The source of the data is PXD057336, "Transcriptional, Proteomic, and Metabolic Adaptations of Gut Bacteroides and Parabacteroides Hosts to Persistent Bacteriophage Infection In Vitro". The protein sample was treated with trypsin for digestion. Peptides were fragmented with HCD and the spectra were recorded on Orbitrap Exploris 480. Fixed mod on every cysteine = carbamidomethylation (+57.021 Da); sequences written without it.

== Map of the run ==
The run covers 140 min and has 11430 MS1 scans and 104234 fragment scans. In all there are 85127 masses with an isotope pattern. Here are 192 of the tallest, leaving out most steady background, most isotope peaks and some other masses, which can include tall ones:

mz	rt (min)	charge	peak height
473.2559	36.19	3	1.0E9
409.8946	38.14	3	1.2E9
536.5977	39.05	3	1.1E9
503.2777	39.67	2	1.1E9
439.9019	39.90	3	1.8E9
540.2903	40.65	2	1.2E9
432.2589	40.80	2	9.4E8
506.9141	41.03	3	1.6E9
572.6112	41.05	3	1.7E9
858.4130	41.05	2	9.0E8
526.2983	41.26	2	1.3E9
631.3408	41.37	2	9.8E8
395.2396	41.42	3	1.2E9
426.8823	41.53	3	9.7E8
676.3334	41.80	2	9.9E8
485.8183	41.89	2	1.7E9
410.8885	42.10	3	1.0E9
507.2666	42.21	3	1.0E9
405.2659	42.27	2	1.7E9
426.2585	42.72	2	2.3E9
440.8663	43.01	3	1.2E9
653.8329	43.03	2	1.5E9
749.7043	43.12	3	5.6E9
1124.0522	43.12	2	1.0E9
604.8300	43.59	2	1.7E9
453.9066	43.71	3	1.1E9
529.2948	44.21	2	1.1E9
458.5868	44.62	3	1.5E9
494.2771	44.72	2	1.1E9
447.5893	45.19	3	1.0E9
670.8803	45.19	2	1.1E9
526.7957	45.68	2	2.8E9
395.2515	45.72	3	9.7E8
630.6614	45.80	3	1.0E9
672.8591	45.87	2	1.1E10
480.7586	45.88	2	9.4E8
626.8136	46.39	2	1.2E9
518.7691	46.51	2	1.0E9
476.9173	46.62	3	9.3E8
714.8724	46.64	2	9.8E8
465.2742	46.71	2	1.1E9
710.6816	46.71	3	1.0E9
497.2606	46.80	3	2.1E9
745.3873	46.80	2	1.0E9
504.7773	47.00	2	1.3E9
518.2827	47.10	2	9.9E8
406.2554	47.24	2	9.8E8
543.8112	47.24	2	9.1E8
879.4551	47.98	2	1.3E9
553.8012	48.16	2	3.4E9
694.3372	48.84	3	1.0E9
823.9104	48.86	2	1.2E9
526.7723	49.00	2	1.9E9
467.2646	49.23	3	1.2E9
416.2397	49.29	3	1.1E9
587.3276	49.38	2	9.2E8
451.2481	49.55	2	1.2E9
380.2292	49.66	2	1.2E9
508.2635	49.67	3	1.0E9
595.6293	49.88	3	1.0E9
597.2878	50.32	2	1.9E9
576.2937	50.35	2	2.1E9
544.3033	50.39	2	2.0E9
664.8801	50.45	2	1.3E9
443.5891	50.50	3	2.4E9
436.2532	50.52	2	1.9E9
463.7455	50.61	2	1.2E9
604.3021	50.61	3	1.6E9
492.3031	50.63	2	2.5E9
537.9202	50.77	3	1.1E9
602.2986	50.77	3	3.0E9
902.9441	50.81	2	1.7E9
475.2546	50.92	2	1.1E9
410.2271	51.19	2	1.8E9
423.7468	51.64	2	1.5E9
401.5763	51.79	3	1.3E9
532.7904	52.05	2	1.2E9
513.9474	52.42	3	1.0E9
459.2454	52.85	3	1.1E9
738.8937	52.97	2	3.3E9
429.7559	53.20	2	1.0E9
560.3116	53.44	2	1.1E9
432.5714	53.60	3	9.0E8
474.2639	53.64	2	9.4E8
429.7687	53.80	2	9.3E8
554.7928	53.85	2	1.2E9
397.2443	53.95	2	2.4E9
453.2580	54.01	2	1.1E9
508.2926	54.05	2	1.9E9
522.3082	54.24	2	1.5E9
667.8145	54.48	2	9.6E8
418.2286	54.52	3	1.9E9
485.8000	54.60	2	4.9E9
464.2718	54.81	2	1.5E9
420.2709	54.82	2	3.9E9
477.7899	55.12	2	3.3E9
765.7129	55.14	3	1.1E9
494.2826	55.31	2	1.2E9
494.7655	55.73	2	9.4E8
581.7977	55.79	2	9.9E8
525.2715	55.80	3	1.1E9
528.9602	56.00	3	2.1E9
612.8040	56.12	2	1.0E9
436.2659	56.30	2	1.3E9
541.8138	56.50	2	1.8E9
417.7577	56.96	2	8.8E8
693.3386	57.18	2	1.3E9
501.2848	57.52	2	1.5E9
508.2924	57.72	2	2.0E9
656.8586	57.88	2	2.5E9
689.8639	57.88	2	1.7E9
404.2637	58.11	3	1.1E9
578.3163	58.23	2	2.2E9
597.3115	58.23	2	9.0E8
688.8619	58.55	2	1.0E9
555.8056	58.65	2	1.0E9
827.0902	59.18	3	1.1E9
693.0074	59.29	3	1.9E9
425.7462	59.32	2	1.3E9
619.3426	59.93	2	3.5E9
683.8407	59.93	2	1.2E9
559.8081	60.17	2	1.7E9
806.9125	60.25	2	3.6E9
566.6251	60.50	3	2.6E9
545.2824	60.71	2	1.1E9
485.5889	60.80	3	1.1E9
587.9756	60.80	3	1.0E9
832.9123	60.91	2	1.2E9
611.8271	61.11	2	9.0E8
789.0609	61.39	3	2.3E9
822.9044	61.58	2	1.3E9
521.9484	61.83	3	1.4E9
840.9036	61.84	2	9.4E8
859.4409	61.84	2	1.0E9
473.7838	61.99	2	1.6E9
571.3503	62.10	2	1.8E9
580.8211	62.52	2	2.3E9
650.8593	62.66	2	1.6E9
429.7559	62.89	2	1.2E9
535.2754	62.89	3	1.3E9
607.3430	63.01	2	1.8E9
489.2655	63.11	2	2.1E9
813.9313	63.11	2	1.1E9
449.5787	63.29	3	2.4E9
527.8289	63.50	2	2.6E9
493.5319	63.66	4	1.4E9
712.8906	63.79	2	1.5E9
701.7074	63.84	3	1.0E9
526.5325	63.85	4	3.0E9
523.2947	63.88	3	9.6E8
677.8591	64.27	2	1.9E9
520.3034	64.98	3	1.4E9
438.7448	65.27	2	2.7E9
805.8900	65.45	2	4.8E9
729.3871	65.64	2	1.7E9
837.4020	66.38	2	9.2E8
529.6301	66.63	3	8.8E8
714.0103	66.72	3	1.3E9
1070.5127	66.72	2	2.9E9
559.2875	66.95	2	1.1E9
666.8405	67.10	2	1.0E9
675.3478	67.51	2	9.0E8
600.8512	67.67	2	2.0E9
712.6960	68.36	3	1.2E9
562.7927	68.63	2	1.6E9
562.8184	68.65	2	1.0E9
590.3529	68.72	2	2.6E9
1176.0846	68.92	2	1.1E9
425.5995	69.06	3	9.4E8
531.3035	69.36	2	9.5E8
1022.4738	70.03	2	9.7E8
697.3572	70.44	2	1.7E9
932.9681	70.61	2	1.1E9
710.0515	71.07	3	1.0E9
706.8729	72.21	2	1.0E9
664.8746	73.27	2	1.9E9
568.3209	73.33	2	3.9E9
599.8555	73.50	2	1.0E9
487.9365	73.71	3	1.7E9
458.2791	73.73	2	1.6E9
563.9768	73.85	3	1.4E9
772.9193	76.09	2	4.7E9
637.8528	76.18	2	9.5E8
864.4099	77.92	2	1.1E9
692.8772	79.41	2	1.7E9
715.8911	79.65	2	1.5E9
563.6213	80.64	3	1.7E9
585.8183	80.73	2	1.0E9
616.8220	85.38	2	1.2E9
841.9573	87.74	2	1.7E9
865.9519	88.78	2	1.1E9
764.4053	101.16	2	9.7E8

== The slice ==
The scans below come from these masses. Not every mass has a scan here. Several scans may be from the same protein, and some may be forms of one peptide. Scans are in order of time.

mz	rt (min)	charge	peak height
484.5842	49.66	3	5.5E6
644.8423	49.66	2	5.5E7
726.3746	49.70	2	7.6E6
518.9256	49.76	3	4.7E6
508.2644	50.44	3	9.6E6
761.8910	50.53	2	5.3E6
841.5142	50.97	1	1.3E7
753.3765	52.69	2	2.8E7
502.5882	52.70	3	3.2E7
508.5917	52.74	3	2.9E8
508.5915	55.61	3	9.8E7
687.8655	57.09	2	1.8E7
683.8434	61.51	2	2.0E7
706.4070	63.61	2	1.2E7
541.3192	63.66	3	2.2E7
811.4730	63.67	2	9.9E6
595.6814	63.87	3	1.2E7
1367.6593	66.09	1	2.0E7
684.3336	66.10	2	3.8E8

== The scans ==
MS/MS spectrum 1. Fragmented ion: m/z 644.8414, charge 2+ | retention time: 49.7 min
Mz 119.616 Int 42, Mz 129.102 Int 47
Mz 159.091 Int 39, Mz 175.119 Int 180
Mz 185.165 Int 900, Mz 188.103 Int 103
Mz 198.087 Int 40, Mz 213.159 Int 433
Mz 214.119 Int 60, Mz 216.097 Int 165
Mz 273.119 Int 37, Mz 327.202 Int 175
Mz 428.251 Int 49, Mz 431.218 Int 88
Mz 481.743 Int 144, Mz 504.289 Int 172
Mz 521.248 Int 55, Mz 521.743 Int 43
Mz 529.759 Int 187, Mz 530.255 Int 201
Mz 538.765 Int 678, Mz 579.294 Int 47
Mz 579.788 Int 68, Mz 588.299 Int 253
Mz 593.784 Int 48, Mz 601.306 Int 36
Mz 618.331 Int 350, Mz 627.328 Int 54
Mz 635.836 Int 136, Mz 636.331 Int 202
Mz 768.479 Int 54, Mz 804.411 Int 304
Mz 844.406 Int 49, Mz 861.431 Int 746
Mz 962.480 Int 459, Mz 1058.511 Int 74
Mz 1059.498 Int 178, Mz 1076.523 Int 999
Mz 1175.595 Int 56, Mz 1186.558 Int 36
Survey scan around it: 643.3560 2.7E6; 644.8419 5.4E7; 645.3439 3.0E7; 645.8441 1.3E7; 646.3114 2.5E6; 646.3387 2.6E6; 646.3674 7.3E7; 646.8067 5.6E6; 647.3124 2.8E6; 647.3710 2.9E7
ID: LVNTGWNGSGKR, 99%
Source protein: Phosphoenolpyruvate carboxykinase (ATP) (pckA, A0A6N2V4I3, Bacteroides intestinalis)
Fragment assignments:
Mz 119.616 Int 42 <n/a>, Mz 129.102 Int 47 <n/a>
Mz 159.091 Int 39 <immonium W>, Mz 175.119 Int 180 <y1>
Mz 185.165 Int 900 <a2>, Mz 188.103 Int 103 <internal-NT-CO>
Mz 198.087 Int 40 <internal-NT-H2O>, Mz 213.159 Int 433 <b2>
Mz 214.119 Int 60 <internal-VN>, Mz 216.097 Int 165 <internal-NT>
Mz 273.119 Int 37 <internal-NTG>, Mz 327.202 Int 175 <b3>
Mz 428.251 Int 49 <b4>, Mz 431.218 Int 88 <y8^2>
Mz 481.743 Int 144 <y9^2>, Mz 504.289 Int 172 <y5>
Mz 521.248 Int 55 <n/a>, Mz 521.743 Int 43 <n/a>
Mz 529.759 Int 187 <y10-H2O^2>, Mz 530.255 Int 201 <y10-NH3^2>
Mz 538.765 Int 678 <y10^2>, Mz 579.294 Int 47 <y11-H2O^2>
Mz 579.788 Int 68 <y11-NH3^2>, Mz 588.299 Int 253 <y11^2>
Mz 593.784 Int 48 <n/a>, Mz 601.306 Int 36 <y6-NH3>
Mz 618.331 Int 350 <y6>, Mz 627.328 Int 54 <n/a>
Mz 635.836 Int 136 <parent-H2O^2>, Mz 636.331 Int 202 <parent-NH3^2>
Mz 768.479 Int 54 <n/a>, Mz 804.411 Int 304 <y7>
Mz 844.406 Int 49 <y8-NH3>, Mz 861.431 Int 746 <y8>
Mz 962.480 Int 459 <y9>, Mz 1058.511 Int 74 <y10-H2O>
Mz 1059.498 Int 178 <y10-NH3>, Mz 1076.523 Int 999 <y10>
Mz 1175.595 Int 56 <y11>, Mz 1186.558 Int 36 <n/a>

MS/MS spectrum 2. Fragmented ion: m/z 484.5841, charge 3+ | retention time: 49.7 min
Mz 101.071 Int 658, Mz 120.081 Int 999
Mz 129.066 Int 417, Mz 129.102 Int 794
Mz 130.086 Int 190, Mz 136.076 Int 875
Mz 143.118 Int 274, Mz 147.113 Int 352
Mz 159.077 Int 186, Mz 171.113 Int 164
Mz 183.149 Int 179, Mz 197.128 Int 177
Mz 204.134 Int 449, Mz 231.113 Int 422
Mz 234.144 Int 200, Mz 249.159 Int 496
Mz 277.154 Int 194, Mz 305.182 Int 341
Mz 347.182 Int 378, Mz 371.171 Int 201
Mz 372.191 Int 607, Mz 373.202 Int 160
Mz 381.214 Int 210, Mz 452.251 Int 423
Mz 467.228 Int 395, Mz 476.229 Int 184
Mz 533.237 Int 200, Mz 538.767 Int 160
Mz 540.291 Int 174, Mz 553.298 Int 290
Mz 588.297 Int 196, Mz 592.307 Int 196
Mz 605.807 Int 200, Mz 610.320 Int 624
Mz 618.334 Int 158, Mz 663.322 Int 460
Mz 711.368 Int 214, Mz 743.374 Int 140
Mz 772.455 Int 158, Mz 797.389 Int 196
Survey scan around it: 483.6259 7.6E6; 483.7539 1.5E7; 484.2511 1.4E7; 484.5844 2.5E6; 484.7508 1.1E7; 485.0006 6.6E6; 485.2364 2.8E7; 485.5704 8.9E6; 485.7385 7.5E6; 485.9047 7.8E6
Against scan 1, the neutral mass is about 163.06 Da heavier. The two peak together, so the shorter may have broken off the longer in the ion source. The peaks in common include that scan's y6, y10^2 and y11^2.
ID: YLVNTGWNGSGKR, 60% / other, 40%
Source protein: Phosphoenolpyruvate carboxykinase (ATP) (pckA, A0A6N2V4I3, Bacteroides intestinalis), if the peptide is right
Fragment assignments:
Mz 101.071 Int 658 <n/a>, Mz 120.081 Int 999 <n/a>
Mz 129.066 Int 417 <n/a>, Mz 129.102 Int 794 <n/a>
Mz 130.086 Int 190 <n/a>, Mz 136.076 Int 875 <immonium Y>
Mz 143.118 Int 274 <n/a>, Mz 147.113 Int 352 <n/a>
Mz 159.077 Int 186 <n/a>, Mz 171.113 Int 164 <n/a>
Mz 183.149 Int 179 <n/a>, Mz 197.128 Int 177 <n/a>
Mz 204.134 Int 449 <n/a>, Mz 231.113 Int 422 <n/a>
Mz 234.144 Int 200 <n/a>, Mz 249.159 Int 496 <a2>
Mz 277.154 Int 194 <b2>, Mz 305.182 Int 341 <n/a>
Mz 347.182 Int 378 <n/a>, Mz 371.171 Int 201 <n/a>
Mz 372.191 Int 607 <n/a>, Mz 373.202 Int 160 <n/a>
Mz 381.214 Int 210 <n/a>, Mz 452.251 Int 423 <n/a>
Mz 467.228 Int 395 <n/a>, Mz 476.229 Int 184 <n/a>
Mz 533.237 Int 200 <n/a>, Mz 538.767 Int 160 <y10^2>
Mz 540.291 Int 174 <n/a>, Mz 553.298 Int 290 <n/a>
Mz 588.297 Int 196 <y11^2>, Mz 592.307 Int 196 <n/a>
Mz 605.807 Int 200 <n/a>, Mz 610.320 Int 624 <n/a>
Mz 618.334 Int 158 <y6>, Mz 663.322 Int 460 <n/a>
Mz 711.368 Int 214 <n/a>, Mz 743.374 Int 140 <n/a>
Mz 772.455 Int 158 <n/a>, Mz 797.389 Int 196 <n/a>

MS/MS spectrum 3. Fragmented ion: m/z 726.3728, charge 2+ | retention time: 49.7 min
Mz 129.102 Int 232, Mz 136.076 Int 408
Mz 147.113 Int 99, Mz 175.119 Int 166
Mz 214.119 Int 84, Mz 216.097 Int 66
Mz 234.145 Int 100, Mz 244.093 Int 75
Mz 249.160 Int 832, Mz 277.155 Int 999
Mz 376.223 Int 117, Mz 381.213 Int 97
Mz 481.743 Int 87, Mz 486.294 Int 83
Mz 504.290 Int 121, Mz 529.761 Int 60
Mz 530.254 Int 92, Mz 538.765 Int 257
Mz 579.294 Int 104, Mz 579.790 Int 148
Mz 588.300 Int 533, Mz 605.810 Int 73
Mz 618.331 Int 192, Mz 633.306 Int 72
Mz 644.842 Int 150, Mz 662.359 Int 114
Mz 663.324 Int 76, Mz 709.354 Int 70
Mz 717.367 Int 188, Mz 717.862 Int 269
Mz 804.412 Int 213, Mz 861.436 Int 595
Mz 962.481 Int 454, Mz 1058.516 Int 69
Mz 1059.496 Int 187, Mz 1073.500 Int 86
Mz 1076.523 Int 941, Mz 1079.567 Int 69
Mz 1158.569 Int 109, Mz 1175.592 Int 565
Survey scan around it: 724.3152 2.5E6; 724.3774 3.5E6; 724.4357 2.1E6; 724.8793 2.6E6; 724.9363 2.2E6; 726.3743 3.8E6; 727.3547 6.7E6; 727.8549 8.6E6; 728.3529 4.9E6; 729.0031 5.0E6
Against scan 1, this peptide measures about 163.06 Da heavier. Shared peaks include scan 1's y7, y8, y9, y9^2, y10, y10^2, y11 and y11^2. Shifted by that mass: that scan's b2 to 376.223 (b3 here).
ID: YLVNTGWNGSGKR, 99%
Source protein: Phosphoenolpyruvate carboxykinase (ATP) (pckA, A0A6N2V4I3, Bacteroides intestinalis)
Fragment assignments:
Mz 129.102 Int 232 <n/a>, Mz 136.076 Int 408 <immonium Y>
Mz 147.113 Int 99 <n/a>, Mz 175.119 Int 166 <y1>
Mz 214.119 Int 84 <internal-VN>, Mz 216.097 Int 66 <internal-NT>
Mz 234.145 Int 100 <n/a>, Mz 244.093 Int 75 <n/a>
Mz 249.160 Int 832 <a2>, Mz 277.155 Int 999 <b2>
Mz 376.223 Int 117 <b3>, Mz 381.213 Int 97 <n/a>
Mz 481.743 Int 87 <y9^2>, Mz 486.294 Int 83 <n/a>
Mz 504.290 Int 121 <y5>, Mz 529.761 Int 60 <y10-H2O^2>
Mz 530.254 Int 92 <y10-NH3^2>, Mz 538.765 Int 257 <y10^2>
Mz 579.294 Int 104 <y11-H2O^2>, Mz 579.790 Int 148 <y11-NH3^2>
Mz 588.300 Int 533 <y11^2>, Mz 605.810 Int 73 <n/a>
Mz 618.331 Int 192 <y6>, Mz 633.306 Int 72 <n/a>
Mz 644.842 Int 150 <y12^2>, Mz 662.359 Int 114 <n/a>
Mz 663.324 Int 76 <n/a>, Mz 709.354 Int 70 <n/a>
Mz 717.367 Int 188 <parent-H2O^2>, Mz 717.862 Int 269 <parent-NH3^2>
Mz 804.412 Int 213 <y7>, Mz 861.436 Int 595 <y8>
Mz 962.481 Int 454 <y9>, Mz 1058.516 Int 69 <y10-H2O>
Mz 1059.496 Int 187 <y10-NH3>, Mz 1073.500 Int 86 <n/a>
Mz 1076.523 Int 941 <y10>, Mz 1079.567 Int 69 <n/a>
Mz 1158.569 Int 109 <y11-NH3>, Mz 1175.592 Int 565 <y11>

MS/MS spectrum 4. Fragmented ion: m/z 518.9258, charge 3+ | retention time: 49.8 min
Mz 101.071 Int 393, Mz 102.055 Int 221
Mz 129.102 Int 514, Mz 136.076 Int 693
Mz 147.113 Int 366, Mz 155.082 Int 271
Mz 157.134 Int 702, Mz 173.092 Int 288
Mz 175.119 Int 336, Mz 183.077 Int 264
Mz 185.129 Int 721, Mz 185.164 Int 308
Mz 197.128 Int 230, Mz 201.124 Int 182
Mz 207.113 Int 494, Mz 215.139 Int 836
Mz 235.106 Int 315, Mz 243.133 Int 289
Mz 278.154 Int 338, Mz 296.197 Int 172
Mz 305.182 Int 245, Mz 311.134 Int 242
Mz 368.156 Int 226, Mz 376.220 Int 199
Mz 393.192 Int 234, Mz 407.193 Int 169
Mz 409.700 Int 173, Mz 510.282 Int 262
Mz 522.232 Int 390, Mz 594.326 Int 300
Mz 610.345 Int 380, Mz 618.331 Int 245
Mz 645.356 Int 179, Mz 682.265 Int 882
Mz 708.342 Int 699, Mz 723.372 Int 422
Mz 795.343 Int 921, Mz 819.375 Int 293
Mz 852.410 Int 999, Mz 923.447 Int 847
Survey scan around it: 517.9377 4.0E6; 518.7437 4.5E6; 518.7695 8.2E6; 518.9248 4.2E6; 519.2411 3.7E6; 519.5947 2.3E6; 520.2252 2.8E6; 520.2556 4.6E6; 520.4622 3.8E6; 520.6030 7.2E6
ID: AYLVNTGW(+31.99)NGSGKR, 40% / other, 60%
Source protein: Phosphoenolpyruvate carboxykinase (ATP) (pckA, A0A6N2V4I3, Bacteroides intestinalis), if the peptide is right
Fragment assignments:
Mz 101.071 Int 393 <n/a>, Mz 102.055 Int 221 <n/a>
Mz 129.102 Int 514 <n/a>, Mz 136.076 Int 693 <immonium Y>
Mz 147.113 Int 366 <n/a>, Mz 155.082 Int 271 <n/a>
Mz 157.134 Int 702 <n/a>, Mz 173.092 Int 288 <n/a>
Mz 175.119 Int 336 <y1>, Mz 183.077 Int 264 <n/a>
Mz 185.129 Int 721 <n/a>, Mz 185.164 Int 308 <n/a>
Mz 197.128 Int 230 <n/a>, Mz 201.124 Int 182 <n/a>
Mz 207.113 Int 494 <a2>, Mz 215.139 Int 836 <n/a>
Mz 235.106 Int 315 <b2>, Mz 243.133 Int 289 <n/a>
Mz 278.154 Int 338 <n/a>, Mz 296.197 Int 172 <n/a>
Mz 305.182 Int 245 <n/a>, Mz 311.134 Int 242 <n/a>
Mz 368.156 Int 226 <n/a>, Mz 376.220 Int 199 <n/a>
Mz 393.192 Int 234 <n/a>, Mz 407.193 Int 169 <n/a>
Mz 409.700 Int 173 <y7-H2O^2>, Mz 510.282 Int 262 <n/a>
Mz 522.232 Int 390 <n/a>, Mz 594.326 Int 300 <n/a>
Mz 610.345 Int 380 <n/a>, Mz 618.331 Int 245 <y6>
Mz 645.356 Int 179 <n/a>, Mz 682.265 Int 882 <n/a>
Mz 708.342 Int 699 <n/a>, Mz 723.372 Int 422 <n/a>
Mz 795.343 Int 921 <n/a>, Mz 819.375 Int 293 <y7-NH3>
Mz 852.410 Int 999 <n/a>, Mz 923.447 Int 847 <n/a>

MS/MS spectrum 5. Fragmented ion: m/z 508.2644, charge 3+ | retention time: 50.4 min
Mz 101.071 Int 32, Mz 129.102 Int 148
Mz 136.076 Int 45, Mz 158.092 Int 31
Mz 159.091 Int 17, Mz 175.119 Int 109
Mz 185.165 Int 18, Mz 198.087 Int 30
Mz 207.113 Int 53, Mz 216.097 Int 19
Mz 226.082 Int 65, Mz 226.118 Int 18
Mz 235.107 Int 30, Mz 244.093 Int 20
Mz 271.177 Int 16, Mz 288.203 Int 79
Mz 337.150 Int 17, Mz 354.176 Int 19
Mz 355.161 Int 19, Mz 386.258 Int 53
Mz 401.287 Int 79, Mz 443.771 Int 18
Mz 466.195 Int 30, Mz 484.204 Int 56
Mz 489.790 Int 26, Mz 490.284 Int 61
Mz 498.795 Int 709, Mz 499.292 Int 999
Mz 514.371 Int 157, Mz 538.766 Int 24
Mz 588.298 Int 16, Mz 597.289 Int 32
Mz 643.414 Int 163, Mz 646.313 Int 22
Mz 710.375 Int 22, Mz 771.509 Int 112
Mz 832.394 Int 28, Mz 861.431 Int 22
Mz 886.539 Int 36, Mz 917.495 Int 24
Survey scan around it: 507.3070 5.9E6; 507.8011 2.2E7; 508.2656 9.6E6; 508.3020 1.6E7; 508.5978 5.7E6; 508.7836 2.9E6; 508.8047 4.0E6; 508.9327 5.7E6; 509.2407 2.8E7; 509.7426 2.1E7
Compared with scan 3, the neutral mass is about 71.04 Da heavier. Shared peaks include that scan's y1, y8, y10^2 and y11^2.
ID: AYLVNTGWNGSGKR, 90%
Source protein: Phosphoenolpyruvate carboxykinase (ATP) (pckA, A0A6N2V4I3, Bacteroides intestinalis)
Fragment assignments:
Mz 101.071 Int 32 <n/a>, Mz 129.102 Int 148 <n/a>
Mz 136.076 Int 45 <immonium Y>, Mz 158.092 Int 31 <y1-NH3>
Mz 159.091 Int 17 <immonium W>, Mz 175.119 Int 109 <y1>
Mz 185.165 Int 18 <n/a>, Mz 198.087 Int 30 <n/a>
Mz 207.113 Int 53 <a2>, Mz 216.097 Int 19 <n/a>
Mz 226.082 Int 65 <n/a>, Mz 226.118 Int 18 <n/a>
Mz 235.107 Int 30 <b2>, Mz 244.093 Int 20 <n/a>
Mz 271.177 Int 16 <n/a>, Mz 288.203 Int 79 <n/a>
Mz 337.150 Int 17 <n/a>, Mz 354.176 Int 19 <n/a>
Mz 355.161 Int 19 <n/a>, Mz 386.258 Int 53 <n/a>
Mz 401.287 Int 79 <n/a>, Mz 443.771 Int 18 <n/a>
Mz 466.195 Int 30 <n/a>, Mz 484.204 Int 56 <n/a>
Mz 489.790 Int 26 <n/a>, Mz 490.284 Int 61 <n/a>
Mz 498.795 Int 709 <n/a>, Mz 499.292 Int 999 <n/a>
Mz 514.371 Int 157 <n/a>, Mz 538.766 Int 24 <y10^2>
Mz 588.298 Int 16 <y11^2>, Mz 597.289 Int 32 <n/a>
Mz 643.414 Int 163 <n/a>, Mz 646.313 Int 22 <n/a>
Mz 710.375 Int 22 <n/a>, Mz 771.509 Int 112 <n/a>
Mz 832.394 Int 28 <n/a>, Mz 861.431 Int 22 <y8>
Mz 886.539 Int 36 <n/a>, Mz 917.495 Int 24 <n/a>

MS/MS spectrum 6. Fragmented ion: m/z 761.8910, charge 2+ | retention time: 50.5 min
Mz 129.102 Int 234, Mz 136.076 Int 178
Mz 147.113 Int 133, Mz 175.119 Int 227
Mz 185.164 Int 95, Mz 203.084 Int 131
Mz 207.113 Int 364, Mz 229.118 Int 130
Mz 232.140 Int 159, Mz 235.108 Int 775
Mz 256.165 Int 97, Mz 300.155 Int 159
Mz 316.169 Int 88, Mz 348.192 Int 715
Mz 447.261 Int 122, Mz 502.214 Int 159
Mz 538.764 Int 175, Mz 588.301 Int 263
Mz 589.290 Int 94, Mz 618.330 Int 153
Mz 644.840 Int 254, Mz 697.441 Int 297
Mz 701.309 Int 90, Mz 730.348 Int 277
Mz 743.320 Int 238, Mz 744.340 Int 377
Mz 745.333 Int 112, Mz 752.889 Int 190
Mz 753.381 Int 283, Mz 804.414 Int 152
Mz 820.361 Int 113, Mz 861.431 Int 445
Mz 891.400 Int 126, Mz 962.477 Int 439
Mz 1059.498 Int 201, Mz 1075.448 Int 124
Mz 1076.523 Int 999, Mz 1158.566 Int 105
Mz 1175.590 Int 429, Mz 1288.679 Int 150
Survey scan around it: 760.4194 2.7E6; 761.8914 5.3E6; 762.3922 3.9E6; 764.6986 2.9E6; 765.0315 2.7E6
The same neutral mass as scan 5, at another charge and at about the same time. The peaks in common include that scan's b2, y1, y8, y10^2 and y11^2.
ID: AYLVNTGWNGSGKR, 99%
Source protein: Phosphoenolpyruvate carboxykinase (ATP) (pckA, A0A6N2V4I3, Bacteroides intestinalis)
Fragment assignments:
Mz 129.102 Int 234 <n/a>, Mz 136.076 Int 178 <immonium Y>
Mz 147.113 Int 133 <n/a>, Mz 175.119 Int 227 <y1>
Mz 185.164 Int 95 <n/a>, Mz 203.084 Int 131 <n/a>
Mz 207.113 Int 364 <a2>, Mz 229.118 Int 130 <n/a>
Mz 232.140 Int 159 <n/a>, Mz 235.108 Int 775 <b2>
Mz 256.165 Int 97 <n/a>, Mz 300.155 Int 159 <n/a>
Mz 316.169 Int 88 <n/a>, Mz 348.192 Int 715 <b3>
Mz 447.261 Int 122 <b4>, Mz 502.214 Int 159 <n/a>
Mz 538.764 Int 175 <y10^2>, Mz 588.301 Int 263 <y11^2>
Mz 589.290 Int 94 <n/a>, Mz 618.330 Int 153 <y6>
Mz 644.840 Int 254 <y12^2>, Mz 697.441 Int 297 <n/a>
Mz 701.309 Int 90 <n/a>, Mz 730.348 Int 277 <n/a>
Mz 743.320 Int 238 <n/a>, Mz 744.340 Int 377 <n/a>
Mz 745.333 Int 112 <n/a>, Mz 752.889 Int 190 <parent-H2O^2>
Mz 753.381 Int 283 <parent-NH3^2>, Mz 804.414 Int 152 <y7>
Mz 820.361 Int 113 <n/a>, Mz 861.431 Int 445 <y8>
Mz 891.400 Int 126 <n/a>, Mz 962.477 Int 439 <y9>
Mz 1059.498 Int 201 <b10-NH3>, Mz 1075.448 Int 124 <n/a>
Mz 1076.523 Int 999 <b10>, Mz 1158.566 Int 105 <y11-NH3>
Mz 1175.590 Int 429 <y11>, Mz 1288.679 Int 150 <y12>

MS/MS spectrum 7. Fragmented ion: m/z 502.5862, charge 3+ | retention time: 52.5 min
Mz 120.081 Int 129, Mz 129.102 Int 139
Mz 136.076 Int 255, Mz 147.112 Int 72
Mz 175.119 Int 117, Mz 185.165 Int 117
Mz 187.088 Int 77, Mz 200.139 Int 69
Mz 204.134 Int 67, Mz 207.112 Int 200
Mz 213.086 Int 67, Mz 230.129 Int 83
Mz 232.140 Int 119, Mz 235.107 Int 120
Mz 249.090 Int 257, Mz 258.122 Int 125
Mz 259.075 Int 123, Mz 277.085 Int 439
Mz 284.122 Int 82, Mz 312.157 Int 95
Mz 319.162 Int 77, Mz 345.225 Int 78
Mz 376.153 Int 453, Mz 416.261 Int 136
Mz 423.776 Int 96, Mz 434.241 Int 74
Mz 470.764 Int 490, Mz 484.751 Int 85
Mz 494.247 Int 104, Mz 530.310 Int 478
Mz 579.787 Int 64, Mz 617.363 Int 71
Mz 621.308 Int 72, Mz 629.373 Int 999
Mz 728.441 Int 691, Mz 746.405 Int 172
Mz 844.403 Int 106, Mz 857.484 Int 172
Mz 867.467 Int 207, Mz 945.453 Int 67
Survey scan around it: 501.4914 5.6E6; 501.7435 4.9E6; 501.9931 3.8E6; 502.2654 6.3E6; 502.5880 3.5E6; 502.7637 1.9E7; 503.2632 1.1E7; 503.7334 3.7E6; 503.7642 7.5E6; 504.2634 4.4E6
ID: AYLVNTGWN(-17.03)GSGKR, 35% / other, 65%
Source protein: Phosphoenolpyruvate carboxykinase (ATP) (pckA, A0A6N2V4I3, Bacteroides intestinalis), if the peptide is right
Fragment assignments:
Mz 120.081 Int 129 <n/a>, Mz 129.102 Int 139 <n/a>
Mz 136.076 Int 255 <immonium Y>, Mz 147.112 Int 72 <n/a>
Mz 175.119 Int 117 <y1>, Mz 185.165 Int 117 <n/a>
Mz 187.088 Int 77 <n/a>, Mz 200.139 Int 69 <n/a>
Mz 204.134 Int 67 <n/a>, Mz 207.112 Int 200 <a2>
Mz 213.086 Int 67 <n/a>, Mz 230.129 Int 83 <n/a>
Mz 232.140 Int 119 <n/a>, Mz 235.107 Int 120 <b2>
Mz 249.090 Int 257 <n/a>, Mz 258.122 Int 125 <n/a>
Mz 259.075 Int 123 <n/a>, Mz 277.085 Int 439 <n/a>
Mz 284.122 Int 82 <n/a>, Mz 312.157 Int 95 <n/a>
Mz 319.162 Int 77 <n/a>, Mz 345.225 Int 78 <n/a>
Mz 376.153 Int 453 <n/a>, Mz 416.261 Int 136 <n/a>
Mz 423.776 Int 96 <n/a>, Mz 434.241 Int 74 <n/a>
Mz 470.764 Int 490 <n/a>, Mz 484.751 Int 85 <n/a>
Mz 494.247 Int 104 <n/a>, Mz 530.310 Int 478 <n/a>
Mz 579.787 Int 64 <y11^2>, Mz 617.363 Int 71 <n/a>
Mz 621.308 Int 72 <n/a>, Mz 629.373 Int 999 <n/a>
Mz 728.441 Int 691 <n/a>, Mz 746.405 Int 172 <n/a>
Mz 844.403 Int 106 <y8>, Mz 857.484 Int 172 <n/a>
Mz 867.467 Int 207 <n/a>, Mz 945.453 Int 67 <y9>

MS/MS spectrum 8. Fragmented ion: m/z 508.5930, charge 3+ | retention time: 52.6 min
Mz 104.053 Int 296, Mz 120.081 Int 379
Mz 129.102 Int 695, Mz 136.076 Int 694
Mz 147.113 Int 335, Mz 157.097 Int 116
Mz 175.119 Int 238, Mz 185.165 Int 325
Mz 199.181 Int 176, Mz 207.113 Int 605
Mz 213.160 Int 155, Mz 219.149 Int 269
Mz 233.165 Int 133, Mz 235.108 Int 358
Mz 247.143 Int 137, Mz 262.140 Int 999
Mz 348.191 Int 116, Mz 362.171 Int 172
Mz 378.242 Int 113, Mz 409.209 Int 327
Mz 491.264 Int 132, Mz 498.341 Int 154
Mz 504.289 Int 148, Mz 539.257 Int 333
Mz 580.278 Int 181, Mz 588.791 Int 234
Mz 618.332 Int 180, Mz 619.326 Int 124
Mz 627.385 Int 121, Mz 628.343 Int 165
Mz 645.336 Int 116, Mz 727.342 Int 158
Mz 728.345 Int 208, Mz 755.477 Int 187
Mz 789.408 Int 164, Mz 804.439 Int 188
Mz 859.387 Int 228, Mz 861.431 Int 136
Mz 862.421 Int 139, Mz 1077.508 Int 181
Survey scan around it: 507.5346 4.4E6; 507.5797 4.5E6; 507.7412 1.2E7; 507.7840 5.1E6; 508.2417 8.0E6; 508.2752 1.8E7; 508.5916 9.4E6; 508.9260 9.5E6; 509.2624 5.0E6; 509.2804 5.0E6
Against scan 5, the neutral mass is about 0.99 Da heavier. The peaks in common include that scan's b2, y1 and y8. Moved by the same mass, divided by the ion's charge: scan 5's y10^2 to 539.257, y11^2 to 588.791.
ID: AYLVN(+0.98)TGWNGSGKR, 60% / AYLVNTGWN(+0.98)GSGKR, 35%
The peaks do not settle the modification site.
Source protein: Phosphoenolpyruvate carboxykinase (ATP) (pckA, A0A6N2V4I3, Bacteroides intestinalis)
Fragment assignments, assuming the first:
Mz 104.053 Int 296 <n/a>, Mz 120.081 Int 379 <n/a>
Mz 129.102 Int 695 <n/a>, Mz 136.076 Int 694 <immonium Y>
Mz 147.113 Int 335 <n/a>, Mz 157.097 Int 116 <n/a>
Mz 175.119 Int 238 <y1>, Mz 185.165 Int 325 <n/a>
Mz 199.181 Int 176 <n/a>, Mz 207.113 Int 605 <a2>
Mz 213.160 Int 155 <n/a>, Mz 219.149 Int 269 <n/a>
Mz 233.165 Int 133 <n/a>, Mz 235.108 Int 358 <b2>
Mz 247.143 Int 137 <n/a>, Mz 262.140 Int 999 <n/a>
Mz 348.191 Int 116 <b3>, Mz 362.171 Int 172 <n/a>
Mz 378.242 Int 113 <n/a>, Mz 409.209 Int 327 <n/a>
Mz 491.264 Int 132 <n/a>, Mz 498.341 Int 154 <n/a>
Mz 504.289 Int 148 <y5>, Mz 539.257 Int 333 <y10^2>
Mz 580.278 Int 181 <y11-NH3^2>, Mz 588.791 Int 234 <y11^2>
Mz 618.332 Int 180 <y6>, Mz 619.326 Int 124 <n/a>
Mz 627.385 Int 121 <n/a>, Mz 628.343 Int 165 <n/a>
Mz 645.336 Int 116 <y12^2>, Mz 727.342 Int 158 <n/a>
Mz 728.345 Int 208 <n/a>, Mz 755.477 Int 187 <n/a>
Mz 789.408 Int 164 <n/a>, Mz 804.439 Int 188 <n/a>
Mz 859.387 Int 228 <n/a>, Mz 861.431 Int 136 <y8>
Mz 862.421 Int 139 <n/a>, Mz 1077.508 Int 181 <b10>

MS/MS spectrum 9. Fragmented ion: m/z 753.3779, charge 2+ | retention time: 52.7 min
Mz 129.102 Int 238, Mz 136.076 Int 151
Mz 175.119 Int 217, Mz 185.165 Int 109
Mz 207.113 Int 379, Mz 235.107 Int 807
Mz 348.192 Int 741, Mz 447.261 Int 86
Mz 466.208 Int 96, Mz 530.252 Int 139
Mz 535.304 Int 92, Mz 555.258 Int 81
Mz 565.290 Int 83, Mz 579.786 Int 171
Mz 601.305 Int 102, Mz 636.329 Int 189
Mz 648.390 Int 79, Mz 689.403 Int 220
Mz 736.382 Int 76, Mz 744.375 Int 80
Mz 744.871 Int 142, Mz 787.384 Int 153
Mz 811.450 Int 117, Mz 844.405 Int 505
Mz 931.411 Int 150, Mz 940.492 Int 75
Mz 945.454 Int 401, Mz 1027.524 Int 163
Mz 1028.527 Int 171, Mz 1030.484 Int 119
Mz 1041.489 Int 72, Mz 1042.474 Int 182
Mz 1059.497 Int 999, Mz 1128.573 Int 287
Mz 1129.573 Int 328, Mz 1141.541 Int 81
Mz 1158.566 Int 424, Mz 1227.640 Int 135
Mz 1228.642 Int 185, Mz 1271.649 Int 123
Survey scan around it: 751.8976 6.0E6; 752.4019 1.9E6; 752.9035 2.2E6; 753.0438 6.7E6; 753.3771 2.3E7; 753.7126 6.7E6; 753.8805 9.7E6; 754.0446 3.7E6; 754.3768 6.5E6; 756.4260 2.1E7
Relative to scan 6, the neutral mass is about 17.03 Da lighter. Shared peaks include scan 6's b2, b3, b4 and y1. Moved by the same mass: that scan's b10 to 1059.497, y6 to 601.305, y7 to 787.384, y8 to 844.405, y9 to 945.454.
ID: AYLVNTGWN(-17.03)GSGKR, 60% / other, 40%
Source protein: Phosphoenolpyruvate carboxykinase (ATP) (pckA, A0A6N2V4I3, Bacteroides intestinalis), if the peptide is right
Fragment assignments:
Mz 129.102 Int 238 <n/a>, Mz 136.076 Int 151 <immonium Y>
Mz 175.119 Int 217 <y1>, Mz 185.165 Int 109 <n/a>
Mz 207.113 Int 379 <a2>, Mz 235.107 Int 807 <b2>
Mz 348.192 Int 741 <b3>, Mz 447.261 Int 86 <b4>
Mz 466.208 Int 96 <n/a>, Mz 530.252 Int 139 <y10^2>
Mz 535.304 Int 92 <n/a>, Mz 555.258 Int 81 <n/a>
Mz 565.290 Int 83 <n/a>, Mz 579.786 Int 171 <y11^2>
Mz 601.305 Int 102 <y6>, Mz 636.329 Int 189 <y12^2>
Mz 648.390 Int 79 <n/a>, Mz 689.403 Int 220 <n/a>
Mz 736.382 Int 76 <n/a>, Mz 744.375 Int 80 <parent-H2O^2>
Mz 744.871 Int 142 <parent-NH3^2>, Mz 787.384 Int 153 <y7>
Mz 811.450 Int 117 <n/a>, Mz 844.405 Int 505 <y8>
Mz 931.411 Int 150 <n/a>, Mz 940.492 Int 75 <n/a>
Mz 945.454 Int 401 <y9>, Mz 1027.524 Int 163 <n/a>
Mz 1028.527 Int 171 <n/a>, Mz 1030.484 Int 119 <n/a>
Mz 1041.489 Int 72 <n/a>, Mz 1042.474 Int 182 <n/a>
Mz 1059.497 Int 999 <b10>, Mz 1128.573 Int 287 <n/a>
Mz 1129.573 Int 328 <n/a>, Mz 1141.541 Int 81 <y11-NH3>
Mz 1158.566 Int 424 <y11>, Mz 1227.640 Int 135 <n/a>
Mz 1228.642 Int 185 <n/a>, Mz 1271.649 Int 123 <y12>

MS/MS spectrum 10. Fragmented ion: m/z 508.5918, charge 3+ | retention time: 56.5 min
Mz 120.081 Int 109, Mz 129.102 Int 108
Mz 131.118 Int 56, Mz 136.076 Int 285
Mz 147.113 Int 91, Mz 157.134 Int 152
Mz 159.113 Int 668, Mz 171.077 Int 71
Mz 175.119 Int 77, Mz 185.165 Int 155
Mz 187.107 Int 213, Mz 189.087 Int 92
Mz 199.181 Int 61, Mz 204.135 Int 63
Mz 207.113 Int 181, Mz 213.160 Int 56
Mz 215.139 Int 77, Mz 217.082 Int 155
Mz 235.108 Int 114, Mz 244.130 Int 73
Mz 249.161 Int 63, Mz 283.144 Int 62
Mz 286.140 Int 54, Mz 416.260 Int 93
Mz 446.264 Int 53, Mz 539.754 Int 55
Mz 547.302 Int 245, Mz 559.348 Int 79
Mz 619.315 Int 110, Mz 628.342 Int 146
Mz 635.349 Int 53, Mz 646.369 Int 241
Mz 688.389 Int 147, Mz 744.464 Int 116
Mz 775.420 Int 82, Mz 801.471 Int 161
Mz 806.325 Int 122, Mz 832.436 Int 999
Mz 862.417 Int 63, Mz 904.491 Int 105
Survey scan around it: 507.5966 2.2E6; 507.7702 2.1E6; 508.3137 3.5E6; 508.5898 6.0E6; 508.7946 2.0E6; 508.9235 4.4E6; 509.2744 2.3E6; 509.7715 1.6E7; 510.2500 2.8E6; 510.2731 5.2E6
ID: AYLVNTGWN(+0.98)GSGKR, 50% / other, 50%
Source protein: Phosphoenolpyruvate carboxykinase (ATP) (pckA, A0A6N2V4I3, Bacteroides intestinalis), if the peptide is right
Fragment assignments:
Mz 120.081 Int 109 <n/a>, Mz 129.102 Int 108 <n/a>
Mz 131.118 Int 56 <n/a>, Mz 136.076 Int 285 <immonium Y>
Mz 147.113 Int 91 <n/a>, Mz 157.134 Int 152 <n/a>
Mz 159.113 Int 668 <n/a>, Mz 171.077 Int 71 <n/a>
Mz 175.119 Int 77 <y1>, Mz 185.165 Int 155 <n/a>
Mz 187.107 Int 213 <n/a>, Mz 189.087 Int 92 <n/a>
Mz 199.181 Int 61 <n/a>, Mz 204.135 Int 63 <n/a>
Mz 207.113 Int 181 <a2>, Mz 213.160 Int 56 <n/a>
Mz 215.139 Int 77 <n/a>, Mz 217.082 Int 155 <n/a>
Mz 235.108 Int 114 <b2>, Mz 244.130 Int 73 <n/a>
Mz 249.161 Int 63 <n/a>, Mz 283.144 Int 62 <n/a>
Mz 286.140 Int 54 <n/a>, Mz 416.260 Int 93 <n/a>
Mz 446.264 Int 53 <n/a>, Mz 539.754 Int 55 <n/a>
Mz 547.302 Int 245 <n/a>, Mz 559.348 Int 79 <n/a>
Mz 619.315 Int 110 <y6>, Mz 628.342 Int 146 <n/a>
Mz 635.349 Int 53 <n/a>, Mz 646.369 Int 241 <n/a>
Mz 688.389 Int 147 <n/a>, Mz 744.464 Int 116 <n/a>
Mz 775.420 Int 82 <n/a>, Mz 801.471 Int 161 <n/a>
Mz 806.325 Int 122 <n/a>, Mz 832.436 Int 999 <n/a>
Mz 862.417 Int 63 <y8>, Mz 904.491 Int 105 <n/a>

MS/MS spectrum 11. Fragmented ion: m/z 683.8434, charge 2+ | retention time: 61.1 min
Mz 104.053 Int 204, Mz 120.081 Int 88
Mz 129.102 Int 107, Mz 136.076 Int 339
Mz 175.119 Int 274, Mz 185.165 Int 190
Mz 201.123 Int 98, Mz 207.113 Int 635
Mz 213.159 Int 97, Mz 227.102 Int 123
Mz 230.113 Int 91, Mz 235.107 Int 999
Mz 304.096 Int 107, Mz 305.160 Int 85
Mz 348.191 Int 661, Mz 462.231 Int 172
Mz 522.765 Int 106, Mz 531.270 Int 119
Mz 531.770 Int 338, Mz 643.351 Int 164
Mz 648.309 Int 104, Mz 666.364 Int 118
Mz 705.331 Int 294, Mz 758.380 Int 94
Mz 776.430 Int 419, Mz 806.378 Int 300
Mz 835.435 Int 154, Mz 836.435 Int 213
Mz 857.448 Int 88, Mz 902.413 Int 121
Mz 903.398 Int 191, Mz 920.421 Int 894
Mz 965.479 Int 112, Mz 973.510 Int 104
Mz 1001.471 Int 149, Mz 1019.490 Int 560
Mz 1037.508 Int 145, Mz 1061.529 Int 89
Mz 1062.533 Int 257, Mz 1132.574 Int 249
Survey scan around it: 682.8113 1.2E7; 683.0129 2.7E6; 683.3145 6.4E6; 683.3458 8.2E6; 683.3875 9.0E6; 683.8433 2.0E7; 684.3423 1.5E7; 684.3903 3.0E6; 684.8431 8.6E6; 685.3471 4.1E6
Compared with scan 6, this peptide measures about 156.10 Da lighter. The peaks in common include scan 6's b2 and b3. Shifted by that mass: scan 6's y6 to 462.231 (y5 here), y7 to 648.309 (y6 here), y8 to 705.331 (y7 here), y9 to 806.378 (y8 here), y12 to 1132.574 (y11 here).
ID: AYLVNTGWNGSGK, 99%
Source protein: Phosphoenolpyruvate carboxykinase (ATP) (pckA, A0A6N2V4I3, Bacteroides intestinalis)
Fragment assignments:
Mz 104.053 Int 204 <n/a>, Mz 120.081 Int 88 <n/a>
Mz 129.102 Int 107 <y1-H2O>, Mz 136.076 Int 339 <immonium Y>
Mz 175.119 Int 274 <n/a>, Mz 185.165 Int 190 <internal-LV-CO>
Mz 201.123 Int 98 <n/a>, Mz 207.113 Int 635 <a2>
Mz 213.159 Int 97 <internal-LV>, Mz 227.102 Int 123 <n/a>
Mz 230.113 Int 91 <n/a>, Mz 235.107 Int 999 <b2>
Mz 304.096 Int 107 <n/a>, Mz 305.160 Int 85 <n/a>
Mz 348.191 Int 661 <b3>, Mz 462.231 Int 172 <y5>
Mz 522.765 Int 106 <n/a>, Mz 531.270 Int 119 <n/a>
Mz 531.770 Int 338 <n/a>, Mz 643.351 Int 164 <n/a>
Mz 648.309 Int 104 <y6>, Mz 666.364 Int 118 <n/a>
Mz 705.331 Int 294 <y7>, Mz 758.380 Int 94 <n/a>
Mz 776.430 Int 419 <n/a>, Mz 806.378 Int 300 <y8>
Mz 835.435 Int 154 <n/a>, Mz 836.435 Int 213 <n/a>
Mz 857.448 Int 88 <n/a>, Mz 902.413 Int 121 <y9-H2O>
Mz 903.398 Int 191 <y9-NH3>, Mz 920.421 Int 894 <y9>
Mz 965.479 Int 112 <n/a>, Mz 973.510 Int 104 <n/a>
Mz 1001.471 Int 149 <n/a>, Mz 1019.490 Int 560 <b9>
Mz 1037.508 Int 145 <n/a>, Mz 1061.529 Int 89 <n/a>
Mz 1062.533 Int 257 <n/a>, Mz 1132.574 Int 249 <y11>

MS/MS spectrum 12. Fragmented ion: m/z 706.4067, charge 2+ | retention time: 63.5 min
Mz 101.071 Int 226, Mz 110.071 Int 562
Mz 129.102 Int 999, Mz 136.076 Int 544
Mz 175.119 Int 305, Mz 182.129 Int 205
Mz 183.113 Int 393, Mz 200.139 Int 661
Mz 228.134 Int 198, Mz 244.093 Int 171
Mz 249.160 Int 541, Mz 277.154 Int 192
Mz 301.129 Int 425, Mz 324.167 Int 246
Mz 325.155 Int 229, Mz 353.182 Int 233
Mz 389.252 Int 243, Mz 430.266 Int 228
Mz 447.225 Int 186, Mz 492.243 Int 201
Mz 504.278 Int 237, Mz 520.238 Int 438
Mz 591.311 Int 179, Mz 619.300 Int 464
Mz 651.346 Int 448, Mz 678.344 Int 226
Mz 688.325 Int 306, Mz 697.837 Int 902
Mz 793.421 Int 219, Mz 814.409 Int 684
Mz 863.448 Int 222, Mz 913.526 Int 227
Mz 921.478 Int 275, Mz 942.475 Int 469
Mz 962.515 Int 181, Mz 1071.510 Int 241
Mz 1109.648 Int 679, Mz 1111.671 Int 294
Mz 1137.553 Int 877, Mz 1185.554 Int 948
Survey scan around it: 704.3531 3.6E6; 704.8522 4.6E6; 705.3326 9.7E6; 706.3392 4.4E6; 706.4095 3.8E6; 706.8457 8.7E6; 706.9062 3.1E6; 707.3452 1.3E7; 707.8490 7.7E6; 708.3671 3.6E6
ID: SSKPVSIAPALWR, 65% / other, 35%
Source protein: DUF4434 domain-containing protein (DWX27_06690, A0AAQ0RSR7, Bacteroides intestinalis), if the peptide is right
Fragment assignments:
Mz 101.071 Int 226 <n/a>, Mz 110.071 Int 562 <n/a>
Mz 129.102 Int 999 <n/a>, Mz 136.076 Int 544 <n/a>
Mz 175.119 Int 305 <y1>, Mz 182.129 Int 205 <n/a>
Mz 183.113 Int 393 <n/a>, Mz 200.139 Int 661 <n/a>
Mz 228.134 Int 198 <n/a>, Mz 244.093 Int 171 <n/a>
Mz 249.160 Int 541 <n/a>, Mz 277.154 Int 192 <n/a>
Mz 301.129 Int 425 <n/a>, Mz 324.167 Int 246 <n/a>
Mz 325.155 Int 229 <n/a>, Mz 353.182 Int 233 <n/a>
Mz 389.252 Int 243 <n/a>, Mz 430.266 Int 228 <n/a>
Mz 447.225 Int 186 <n/a>, Mz 492.243 Int 201 <n/a>
Mz 504.278 Int 237 <n/a>, Mz 520.238 Int 438 <n/a>
Mz 591.311 Int 179 <n/a>, Mz 619.300 Int 464 <n/a>
Mz 651.346 Int 448 <n/a>, Mz 678.344 Int 226 <n/a>
Mz 688.325 Int 306 <n/a>, Mz 697.837 Int 902 <n/a>
Mz 793.421 Int 219 <n/a>, Mz 814.409 Int 684 <n/a>
Mz 863.448 Int 222 <n/a>, Mz 913.526 Int 227 <y8>
Mz 921.478 Int 275 <n/a>, Mz 942.475 Int 469 <n/a>
Mz 962.515 Int 181 <n/a>, Mz 1071.510 Int 241 <n/a>
Mz 1109.648 Int 679 <y10>, Mz 1111.671 Int 294 <n/a>
Mz 1137.553 Int 877 <n/a>, Mz 1185.554 Int 948 <n/a>

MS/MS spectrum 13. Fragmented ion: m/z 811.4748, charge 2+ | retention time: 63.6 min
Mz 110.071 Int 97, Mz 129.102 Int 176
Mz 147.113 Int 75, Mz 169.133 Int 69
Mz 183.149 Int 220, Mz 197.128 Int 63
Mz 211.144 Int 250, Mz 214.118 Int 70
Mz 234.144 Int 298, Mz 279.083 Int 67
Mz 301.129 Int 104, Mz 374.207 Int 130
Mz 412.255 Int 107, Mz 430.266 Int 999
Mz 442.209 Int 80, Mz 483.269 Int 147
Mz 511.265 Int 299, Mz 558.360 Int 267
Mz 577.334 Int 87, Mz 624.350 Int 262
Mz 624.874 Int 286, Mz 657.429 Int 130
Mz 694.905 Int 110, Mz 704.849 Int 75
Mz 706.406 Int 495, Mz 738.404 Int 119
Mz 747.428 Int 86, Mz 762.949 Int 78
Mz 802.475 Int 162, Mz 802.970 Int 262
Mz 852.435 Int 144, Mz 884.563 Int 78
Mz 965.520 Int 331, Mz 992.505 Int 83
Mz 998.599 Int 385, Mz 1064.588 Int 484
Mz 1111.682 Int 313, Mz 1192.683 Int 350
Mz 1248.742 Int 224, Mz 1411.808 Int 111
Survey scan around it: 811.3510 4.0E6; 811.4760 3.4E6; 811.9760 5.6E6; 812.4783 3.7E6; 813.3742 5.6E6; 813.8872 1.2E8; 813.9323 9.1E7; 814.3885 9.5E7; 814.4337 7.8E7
ID: PIYHINNIVKPVSK, 99%
Source protein: Phosphoenolpyruvate carboxykinase (ATP) (pckA, A0A6N2V4I3, Bacteroides intestinalis)
Fragment assignments:
Mz 110.071 Int 97 <immonium H>, Mz 129.102 Int 176 <y1-H2O>
Mz 147.113 Int 75 <y1>, Mz 169.133 Int 69 <internal-PV-CO>
Mz 183.149 Int 220 <a2>, Mz 197.128 Int 63 <internal-PV>
Mz 211.144 Int 250 <b2>, Mz 214.118 Int 70 <n/a>
Mz 234.144 Int 298 <y2>, Mz 279.083 Int 67 <n/a>
Mz 301.129 Int 104 <internal-YH>, Mz 374.207 Int 130 <b3>
Mz 412.255 Int 107 <y4-H2O>, Mz 430.266 Int 999 <y4>
Mz 442.209 Int 80 <n/a>, Mz 483.269 Int 147 <a4>
Mz 511.265 Int 299 <b4>, Mz 558.360 Int 267 <y5>
Mz 577.334 Int 87 <n/a>, Mz 624.350 Int 262 <b5>
Mz 624.874 Int 286 <y11^2>, Mz 657.429 Int 130 <y6>
Mz 694.905 Int 110 <b12^2>, Mz 704.849 Int 75 <n/a>
Mz 706.406 Int 495 <y12^2>, Mz 738.404 Int 119 <n/a>
Mz 747.428 Int 86 <n/a>, Mz 762.949 Int 78 <y13^2>
Mz 802.475 Int 162 <parent-H2O^2>, Mz 802.970 Int 262 <parent-H2O^2 13C>
Mz 852.435 Int 144 <b7>, Mz 884.563 Int 78 <y8>
Mz 965.520 Int 331 <b8>, Mz 992.505 Int 83 <n/a>
Mz 998.599 Int 385 <y9>, Mz 1064.588 Int 484 <b9>
Mz 1111.682 Int 313 <y10>, Mz 1192.683 Int 350 <b10>
Mz 1248.742 Int 224 <y11>, Mz 1411.808 Int 111 <y12>

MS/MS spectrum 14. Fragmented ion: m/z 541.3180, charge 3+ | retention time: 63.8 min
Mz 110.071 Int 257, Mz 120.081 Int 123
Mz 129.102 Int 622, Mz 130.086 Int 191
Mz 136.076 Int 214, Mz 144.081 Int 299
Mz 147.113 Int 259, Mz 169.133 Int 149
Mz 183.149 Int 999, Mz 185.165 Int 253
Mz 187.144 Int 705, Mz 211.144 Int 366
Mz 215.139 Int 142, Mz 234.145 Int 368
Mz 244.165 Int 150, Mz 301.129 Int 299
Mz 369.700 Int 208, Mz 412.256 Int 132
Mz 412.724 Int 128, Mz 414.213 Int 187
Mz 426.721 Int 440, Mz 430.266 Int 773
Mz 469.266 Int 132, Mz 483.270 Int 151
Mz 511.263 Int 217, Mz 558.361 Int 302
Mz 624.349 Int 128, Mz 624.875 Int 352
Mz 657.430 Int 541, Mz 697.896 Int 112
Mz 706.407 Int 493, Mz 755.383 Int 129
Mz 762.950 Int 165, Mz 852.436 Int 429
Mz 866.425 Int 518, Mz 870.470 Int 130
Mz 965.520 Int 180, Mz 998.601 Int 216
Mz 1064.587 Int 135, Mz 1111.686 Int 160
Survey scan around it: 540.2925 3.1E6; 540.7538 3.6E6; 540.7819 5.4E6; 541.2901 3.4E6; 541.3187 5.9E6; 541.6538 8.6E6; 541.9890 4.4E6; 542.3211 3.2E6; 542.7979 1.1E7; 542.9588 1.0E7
The same neutral mass as scan 13, in a different charge state and at about the same time. The peaks in common include that scan's y4, y5, y6, y9, y10, y11^2, y12^2 and y13^2.
ID: PIYHINNIVKPVSK, 99%
Source protein: Phosphoenolpyruvate carboxykinase (ATP) (pckA, A0A6N2V4I3, Bacteroides intestinalis)
Fragment assignments:
Mz 110.071 Int 257 <immonium H>, Mz 120.081 Int 123 <n/a>
Mz 129.102 Int 622 <y1-H2O>, Mz 130.086 Int 191 <y1-NH3>
Mz 136.076 Int 214 <immonium Y>, Mz 144.081 Int 299 <n/a>
Mz 147.113 Int 259 <y1>, Mz 169.133 Int 149 <n/a>
Mz 183.149 Int 999 <a2>, Mz 185.165 Int 253 <n/a>
Mz 187.144 Int 705 <n/a>, Mz 211.144 Int 366 <b2>
Mz 215.139 Int 142 <n/a>, Mz 234.145 Int 368 <y2>
Mz 244.165 Int 150 <n/a>, Mz 301.129 Int 299 <internal-YH>
Mz 369.700 Int 208 <b6^2>, Mz 412.256 Int 132 <y4-H2O>
Mz 412.724 Int 128 <n/a>, Mz 414.213 Int 187 <internal-IYH>
Mz 426.721 Int 440 <b7^2>, Mz 430.266 Int 773 <y4>
Mz 469.266 Int 132 <n/a>, Mz 483.270 Int 151 <a4>
Mz 511.263 Int 217 <b4>, Mz 558.361 Int 302 <y5>
Mz 624.349 Int 128 <b5>, Mz 624.875 Int 352 <y11^2>
Mz 657.430 Int 541 <y6>, Mz 697.896 Int 112 <y12-NH3^2>
Mz 706.407 Int 493 <y12^2>, Mz 755.383 Int 129 <n/a>
Mz 762.950 Int 165 <y13^2>, Mz 852.436 Int 429 <b7>
Mz 866.425 Int 518 <n/a>, Mz 870.470 Int 130 <n/a>
Mz 965.520 Int 180 <b8>, Mz 998.601 Int 216 <y9>
Mz 1064.587 Int 135 <b9>, Mz 1111.686 Int 160 <y10>

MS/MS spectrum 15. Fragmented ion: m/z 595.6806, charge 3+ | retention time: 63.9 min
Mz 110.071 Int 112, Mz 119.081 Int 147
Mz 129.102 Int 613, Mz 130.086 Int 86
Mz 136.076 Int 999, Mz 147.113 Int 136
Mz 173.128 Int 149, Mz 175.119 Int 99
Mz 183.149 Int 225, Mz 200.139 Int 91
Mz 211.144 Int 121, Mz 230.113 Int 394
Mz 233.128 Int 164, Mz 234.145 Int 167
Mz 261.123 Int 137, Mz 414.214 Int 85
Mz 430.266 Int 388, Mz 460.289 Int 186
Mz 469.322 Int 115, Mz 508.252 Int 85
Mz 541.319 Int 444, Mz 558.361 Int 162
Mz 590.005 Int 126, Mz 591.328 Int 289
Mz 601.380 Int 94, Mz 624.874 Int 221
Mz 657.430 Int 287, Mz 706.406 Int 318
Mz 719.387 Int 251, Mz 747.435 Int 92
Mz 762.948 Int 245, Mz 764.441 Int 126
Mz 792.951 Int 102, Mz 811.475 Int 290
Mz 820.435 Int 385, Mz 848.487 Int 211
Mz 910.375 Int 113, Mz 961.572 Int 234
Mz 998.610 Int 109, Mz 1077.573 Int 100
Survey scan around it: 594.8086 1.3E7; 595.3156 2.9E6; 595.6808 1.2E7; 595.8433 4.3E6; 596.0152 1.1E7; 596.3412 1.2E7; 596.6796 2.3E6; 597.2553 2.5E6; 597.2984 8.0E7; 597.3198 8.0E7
Compared with scan 13, this peptide measures about 163.08 Da heavier. Shared peaks include that scan's y1, y2, y4, y5, y6, y11^2, y12^2 and y13^2.
ID: YPIYHINNIVKPVSK, 90%
Source protein: Phosphoenolpyruvate carboxykinase (ATP) (pckA, A0A6N2V4I3, Bacteroides intestinalis)
Fragment assignments:
Mz 110.071 Int 112 <immonium H>, Mz 119.081 Int 147 <n/a>
Mz 129.102 Int 613 <y1-H2O>, Mz 130.086 Int 86 <y1-NH3>
Mz 136.076 Int 999 <immonium Y>, Mz 147.113 Int 136 <y1>
Mz 173.128 Int 149 <n/a>, Mz 175.119 Int 99 <n/a>
Mz 183.149 Int 225 <internal-PI-CO>, Mz 200.139 Int 91 <n/a>
Mz 211.144 Int 121 <internal-PI>, Mz 230.113 Int 394 <n/a>
Mz 233.128 Int 164 <a2>, Mz 234.145 Int 167 <y2>
Mz 261.123 Int 137 <b2>, Mz 414.214 Int 85 <internal-IYH>
Mz 430.266 Int 388 <y4>, Mz 460.289 Int 186 <n/a>
Mz 469.322 Int 115 <n/a>, Mz 508.252 Int 85 <b8^2>
Mz 541.319 Int 444 <y14^3>, Mz 558.361 Int 162 <y5>
Mz 590.005 Int 126 <n/a>, Mz 591.328 Int 289 <n/a>
Mz 601.380 Int 94 <n/a>, Mz 624.874 Int 221 <y11^2>
Mz 657.430 Int 287 <y6>, Mz 706.406 Int 318 <y12^2>
Mz 719.387 Int 251 <n/a>, Mz 747.435 Int 92 <n/a>
Mz 762.948 Int 245 <y13^2>, Mz 764.441 Int 126 <n/a>
Mz 792.951 Int 102 <n/a>, Mz 811.475 Int 290 <y14^2>
Mz 820.435 Int 385 <n/a>, Mz 848.487 Int 211 <n/a>
Mz 910.375 Int 113 <n/a>, Mz 961.572 Int 234 <n/a>
Mz 998.610 Int 109 <n/a>, Mz 1077.573 Int 100 <n/a>

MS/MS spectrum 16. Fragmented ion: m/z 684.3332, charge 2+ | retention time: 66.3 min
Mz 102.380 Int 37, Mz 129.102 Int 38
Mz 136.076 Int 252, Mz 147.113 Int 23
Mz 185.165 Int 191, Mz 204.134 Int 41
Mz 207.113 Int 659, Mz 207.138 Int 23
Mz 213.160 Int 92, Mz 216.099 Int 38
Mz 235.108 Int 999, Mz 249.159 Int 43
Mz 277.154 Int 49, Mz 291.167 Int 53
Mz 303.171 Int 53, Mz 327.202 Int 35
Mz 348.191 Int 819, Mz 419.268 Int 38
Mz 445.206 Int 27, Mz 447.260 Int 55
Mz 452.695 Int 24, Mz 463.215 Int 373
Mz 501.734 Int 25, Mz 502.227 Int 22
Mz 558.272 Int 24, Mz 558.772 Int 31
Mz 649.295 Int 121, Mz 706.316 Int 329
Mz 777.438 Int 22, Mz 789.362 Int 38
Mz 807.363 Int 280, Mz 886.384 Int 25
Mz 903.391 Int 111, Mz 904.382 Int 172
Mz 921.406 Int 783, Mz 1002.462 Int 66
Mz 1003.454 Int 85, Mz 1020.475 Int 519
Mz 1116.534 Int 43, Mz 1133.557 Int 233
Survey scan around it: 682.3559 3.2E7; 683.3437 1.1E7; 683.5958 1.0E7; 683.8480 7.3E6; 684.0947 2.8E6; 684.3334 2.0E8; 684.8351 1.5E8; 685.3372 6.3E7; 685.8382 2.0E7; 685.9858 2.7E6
Against scan 11, this peptide measures about 0.98 Da heavier. Recurring here: scan 11's b2 and b3. Moved by the same mass: that scan's b9 to 1020.475, y5 to 463.215, y6 to 649.295, y7 to 706.316, y8 to 807.363.
ID: AYLVNTGWN(+0.98)GSGK, 85% / other, 15%
Source protein: Phosphoenolpyruvate carboxykinase (ATP) (pckA, A0A6N2V4I3, Bacteroides intestinalis)
Fragment assignments:
Mz 102.380 Int 37 <n/a>, Mz 129.102 Int 38 <y1-H2O>
Mz 136.076 Int 252 <immonium Y>, Mz 147.113 Int 23 <y1>
Mz 185.165 Int 191 <internal-LV-CO>, Mz 204.134 Int 41 <y2>
Mz 207.113 Int 659 <a2>, Mz 207.138 Int 23 <n/a>
Mz 213.160 Int 92 <internal-LV>, Mz 216.099 Int 38 <internal-NT>
Mz 235.108 Int 999 <b2>, Mz 249.159 Int 43 <internal-YL-CO>
Mz 277.154 Int 49 <internal-YL>, Mz 291.167 Int 53 <y3>
Mz 303.171 Int 53 <n/a>, Mz 327.202 Int 35 <internal-LVN>
Mz 348.191 Int 819 <b3>, Mz 419.268 Int 38 <a4>
Mz 445.206 Int 27 <y5-H2O>, Mz 447.260 Int 55 <b4>
Mz 452.695 Int 24 <y9-NH3^2>, Mz 463.215 Int 373 <y5>
Mz 501.734 Int 25 <y10-H2O^2>, Mz 502.227 Int 22 <y10-NH3^2>
Mz 558.272 Int 24 <y11-H2O^2>, Mz 558.772 Int 31 <y11-NH3^2>
Mz 649.295 Int 121 <y6>, Mz 706.316 Int 329 <y7>
Mz 777.438 Int 22 <n/a>, Mz 789.362 Int 38 <n/a>
Mz 807.363 Int 280 <y8>, Mz 886.384 Int 25 <n/a>
Mz 903.391 Int 111 <y9-H2O>, Mz 904.382 Int 172 <y9-NH3>
Mz 921.406 Int 783 <y9>, Mz 1002.462 Int 66 <b9-H2O>
Mz 1003.454 Int 85 <b9-NH3>, Mz 1020.475 Int 519 <b9>
Mz 1116.534 Int 43 <y11-NH3>, Mz 1133.557 Int 233 <y11>

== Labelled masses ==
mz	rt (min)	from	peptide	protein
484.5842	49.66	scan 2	YLVNTGWNGSGKR (uncertain)	pckA, if the peptide is right
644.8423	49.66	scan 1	LVNTGWNGSGKR	pckA
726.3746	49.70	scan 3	YLVNTGWNGSGKR	pckA
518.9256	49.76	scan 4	AYLVNTGW(+31.99)NGSGKR (only a guess)	pckA, if the peptide is right
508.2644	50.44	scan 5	AYLVNTGWNGSGKR	pckA
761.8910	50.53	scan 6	AYLVNTGWNGSGKR	pckA
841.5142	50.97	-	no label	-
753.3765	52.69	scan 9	AYLVNTGWN(-17.03)GSGKR (uncertain)	pckA, if the peptide is right
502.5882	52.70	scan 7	AYLVNTGWN(-17.03)GSGKR (only a guess)	pckA, if the peptide is right
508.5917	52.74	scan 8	AYLVN(+0.98)TGWNGSGKR (site uncertain)	pckA
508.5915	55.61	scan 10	AYLVNTGWN(+0.98)GSGKR (only a guess)	pckA, if the peptide is right
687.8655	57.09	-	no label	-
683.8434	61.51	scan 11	AYLVNTGWNGSGK	pckA
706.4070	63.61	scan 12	SSKPVSIAPALWR (uncertain)	DUF4434 domain-containing protein (A0AAQ0RSR7), if the peptide is right
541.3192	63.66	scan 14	PIYHINNIVKPVSK	pckA
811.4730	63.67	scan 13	PIYHINNIVKPVSK	pckA
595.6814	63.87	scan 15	YPIYHINNIVKPVSK	pckA
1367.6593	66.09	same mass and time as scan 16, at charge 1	AYLVNTGWN(+0.98)GSGK	pckA
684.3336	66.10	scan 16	AYLVNTGWN(+0.98)GSGK	pckA

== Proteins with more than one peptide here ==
- Scans 1, 3, 5, 6, 8, 11, 13, 14, 15 and 16: 6 peptides of Phosphoenolpyruvate carboxykinase (ATP) (pckA, A0A6N2V4I3, Bacteroides intestinalis). These scans cover residues 331-345 and 431-444 of its 535 residues. Scans 2, 4, 7, 9 and 10 may belong here too.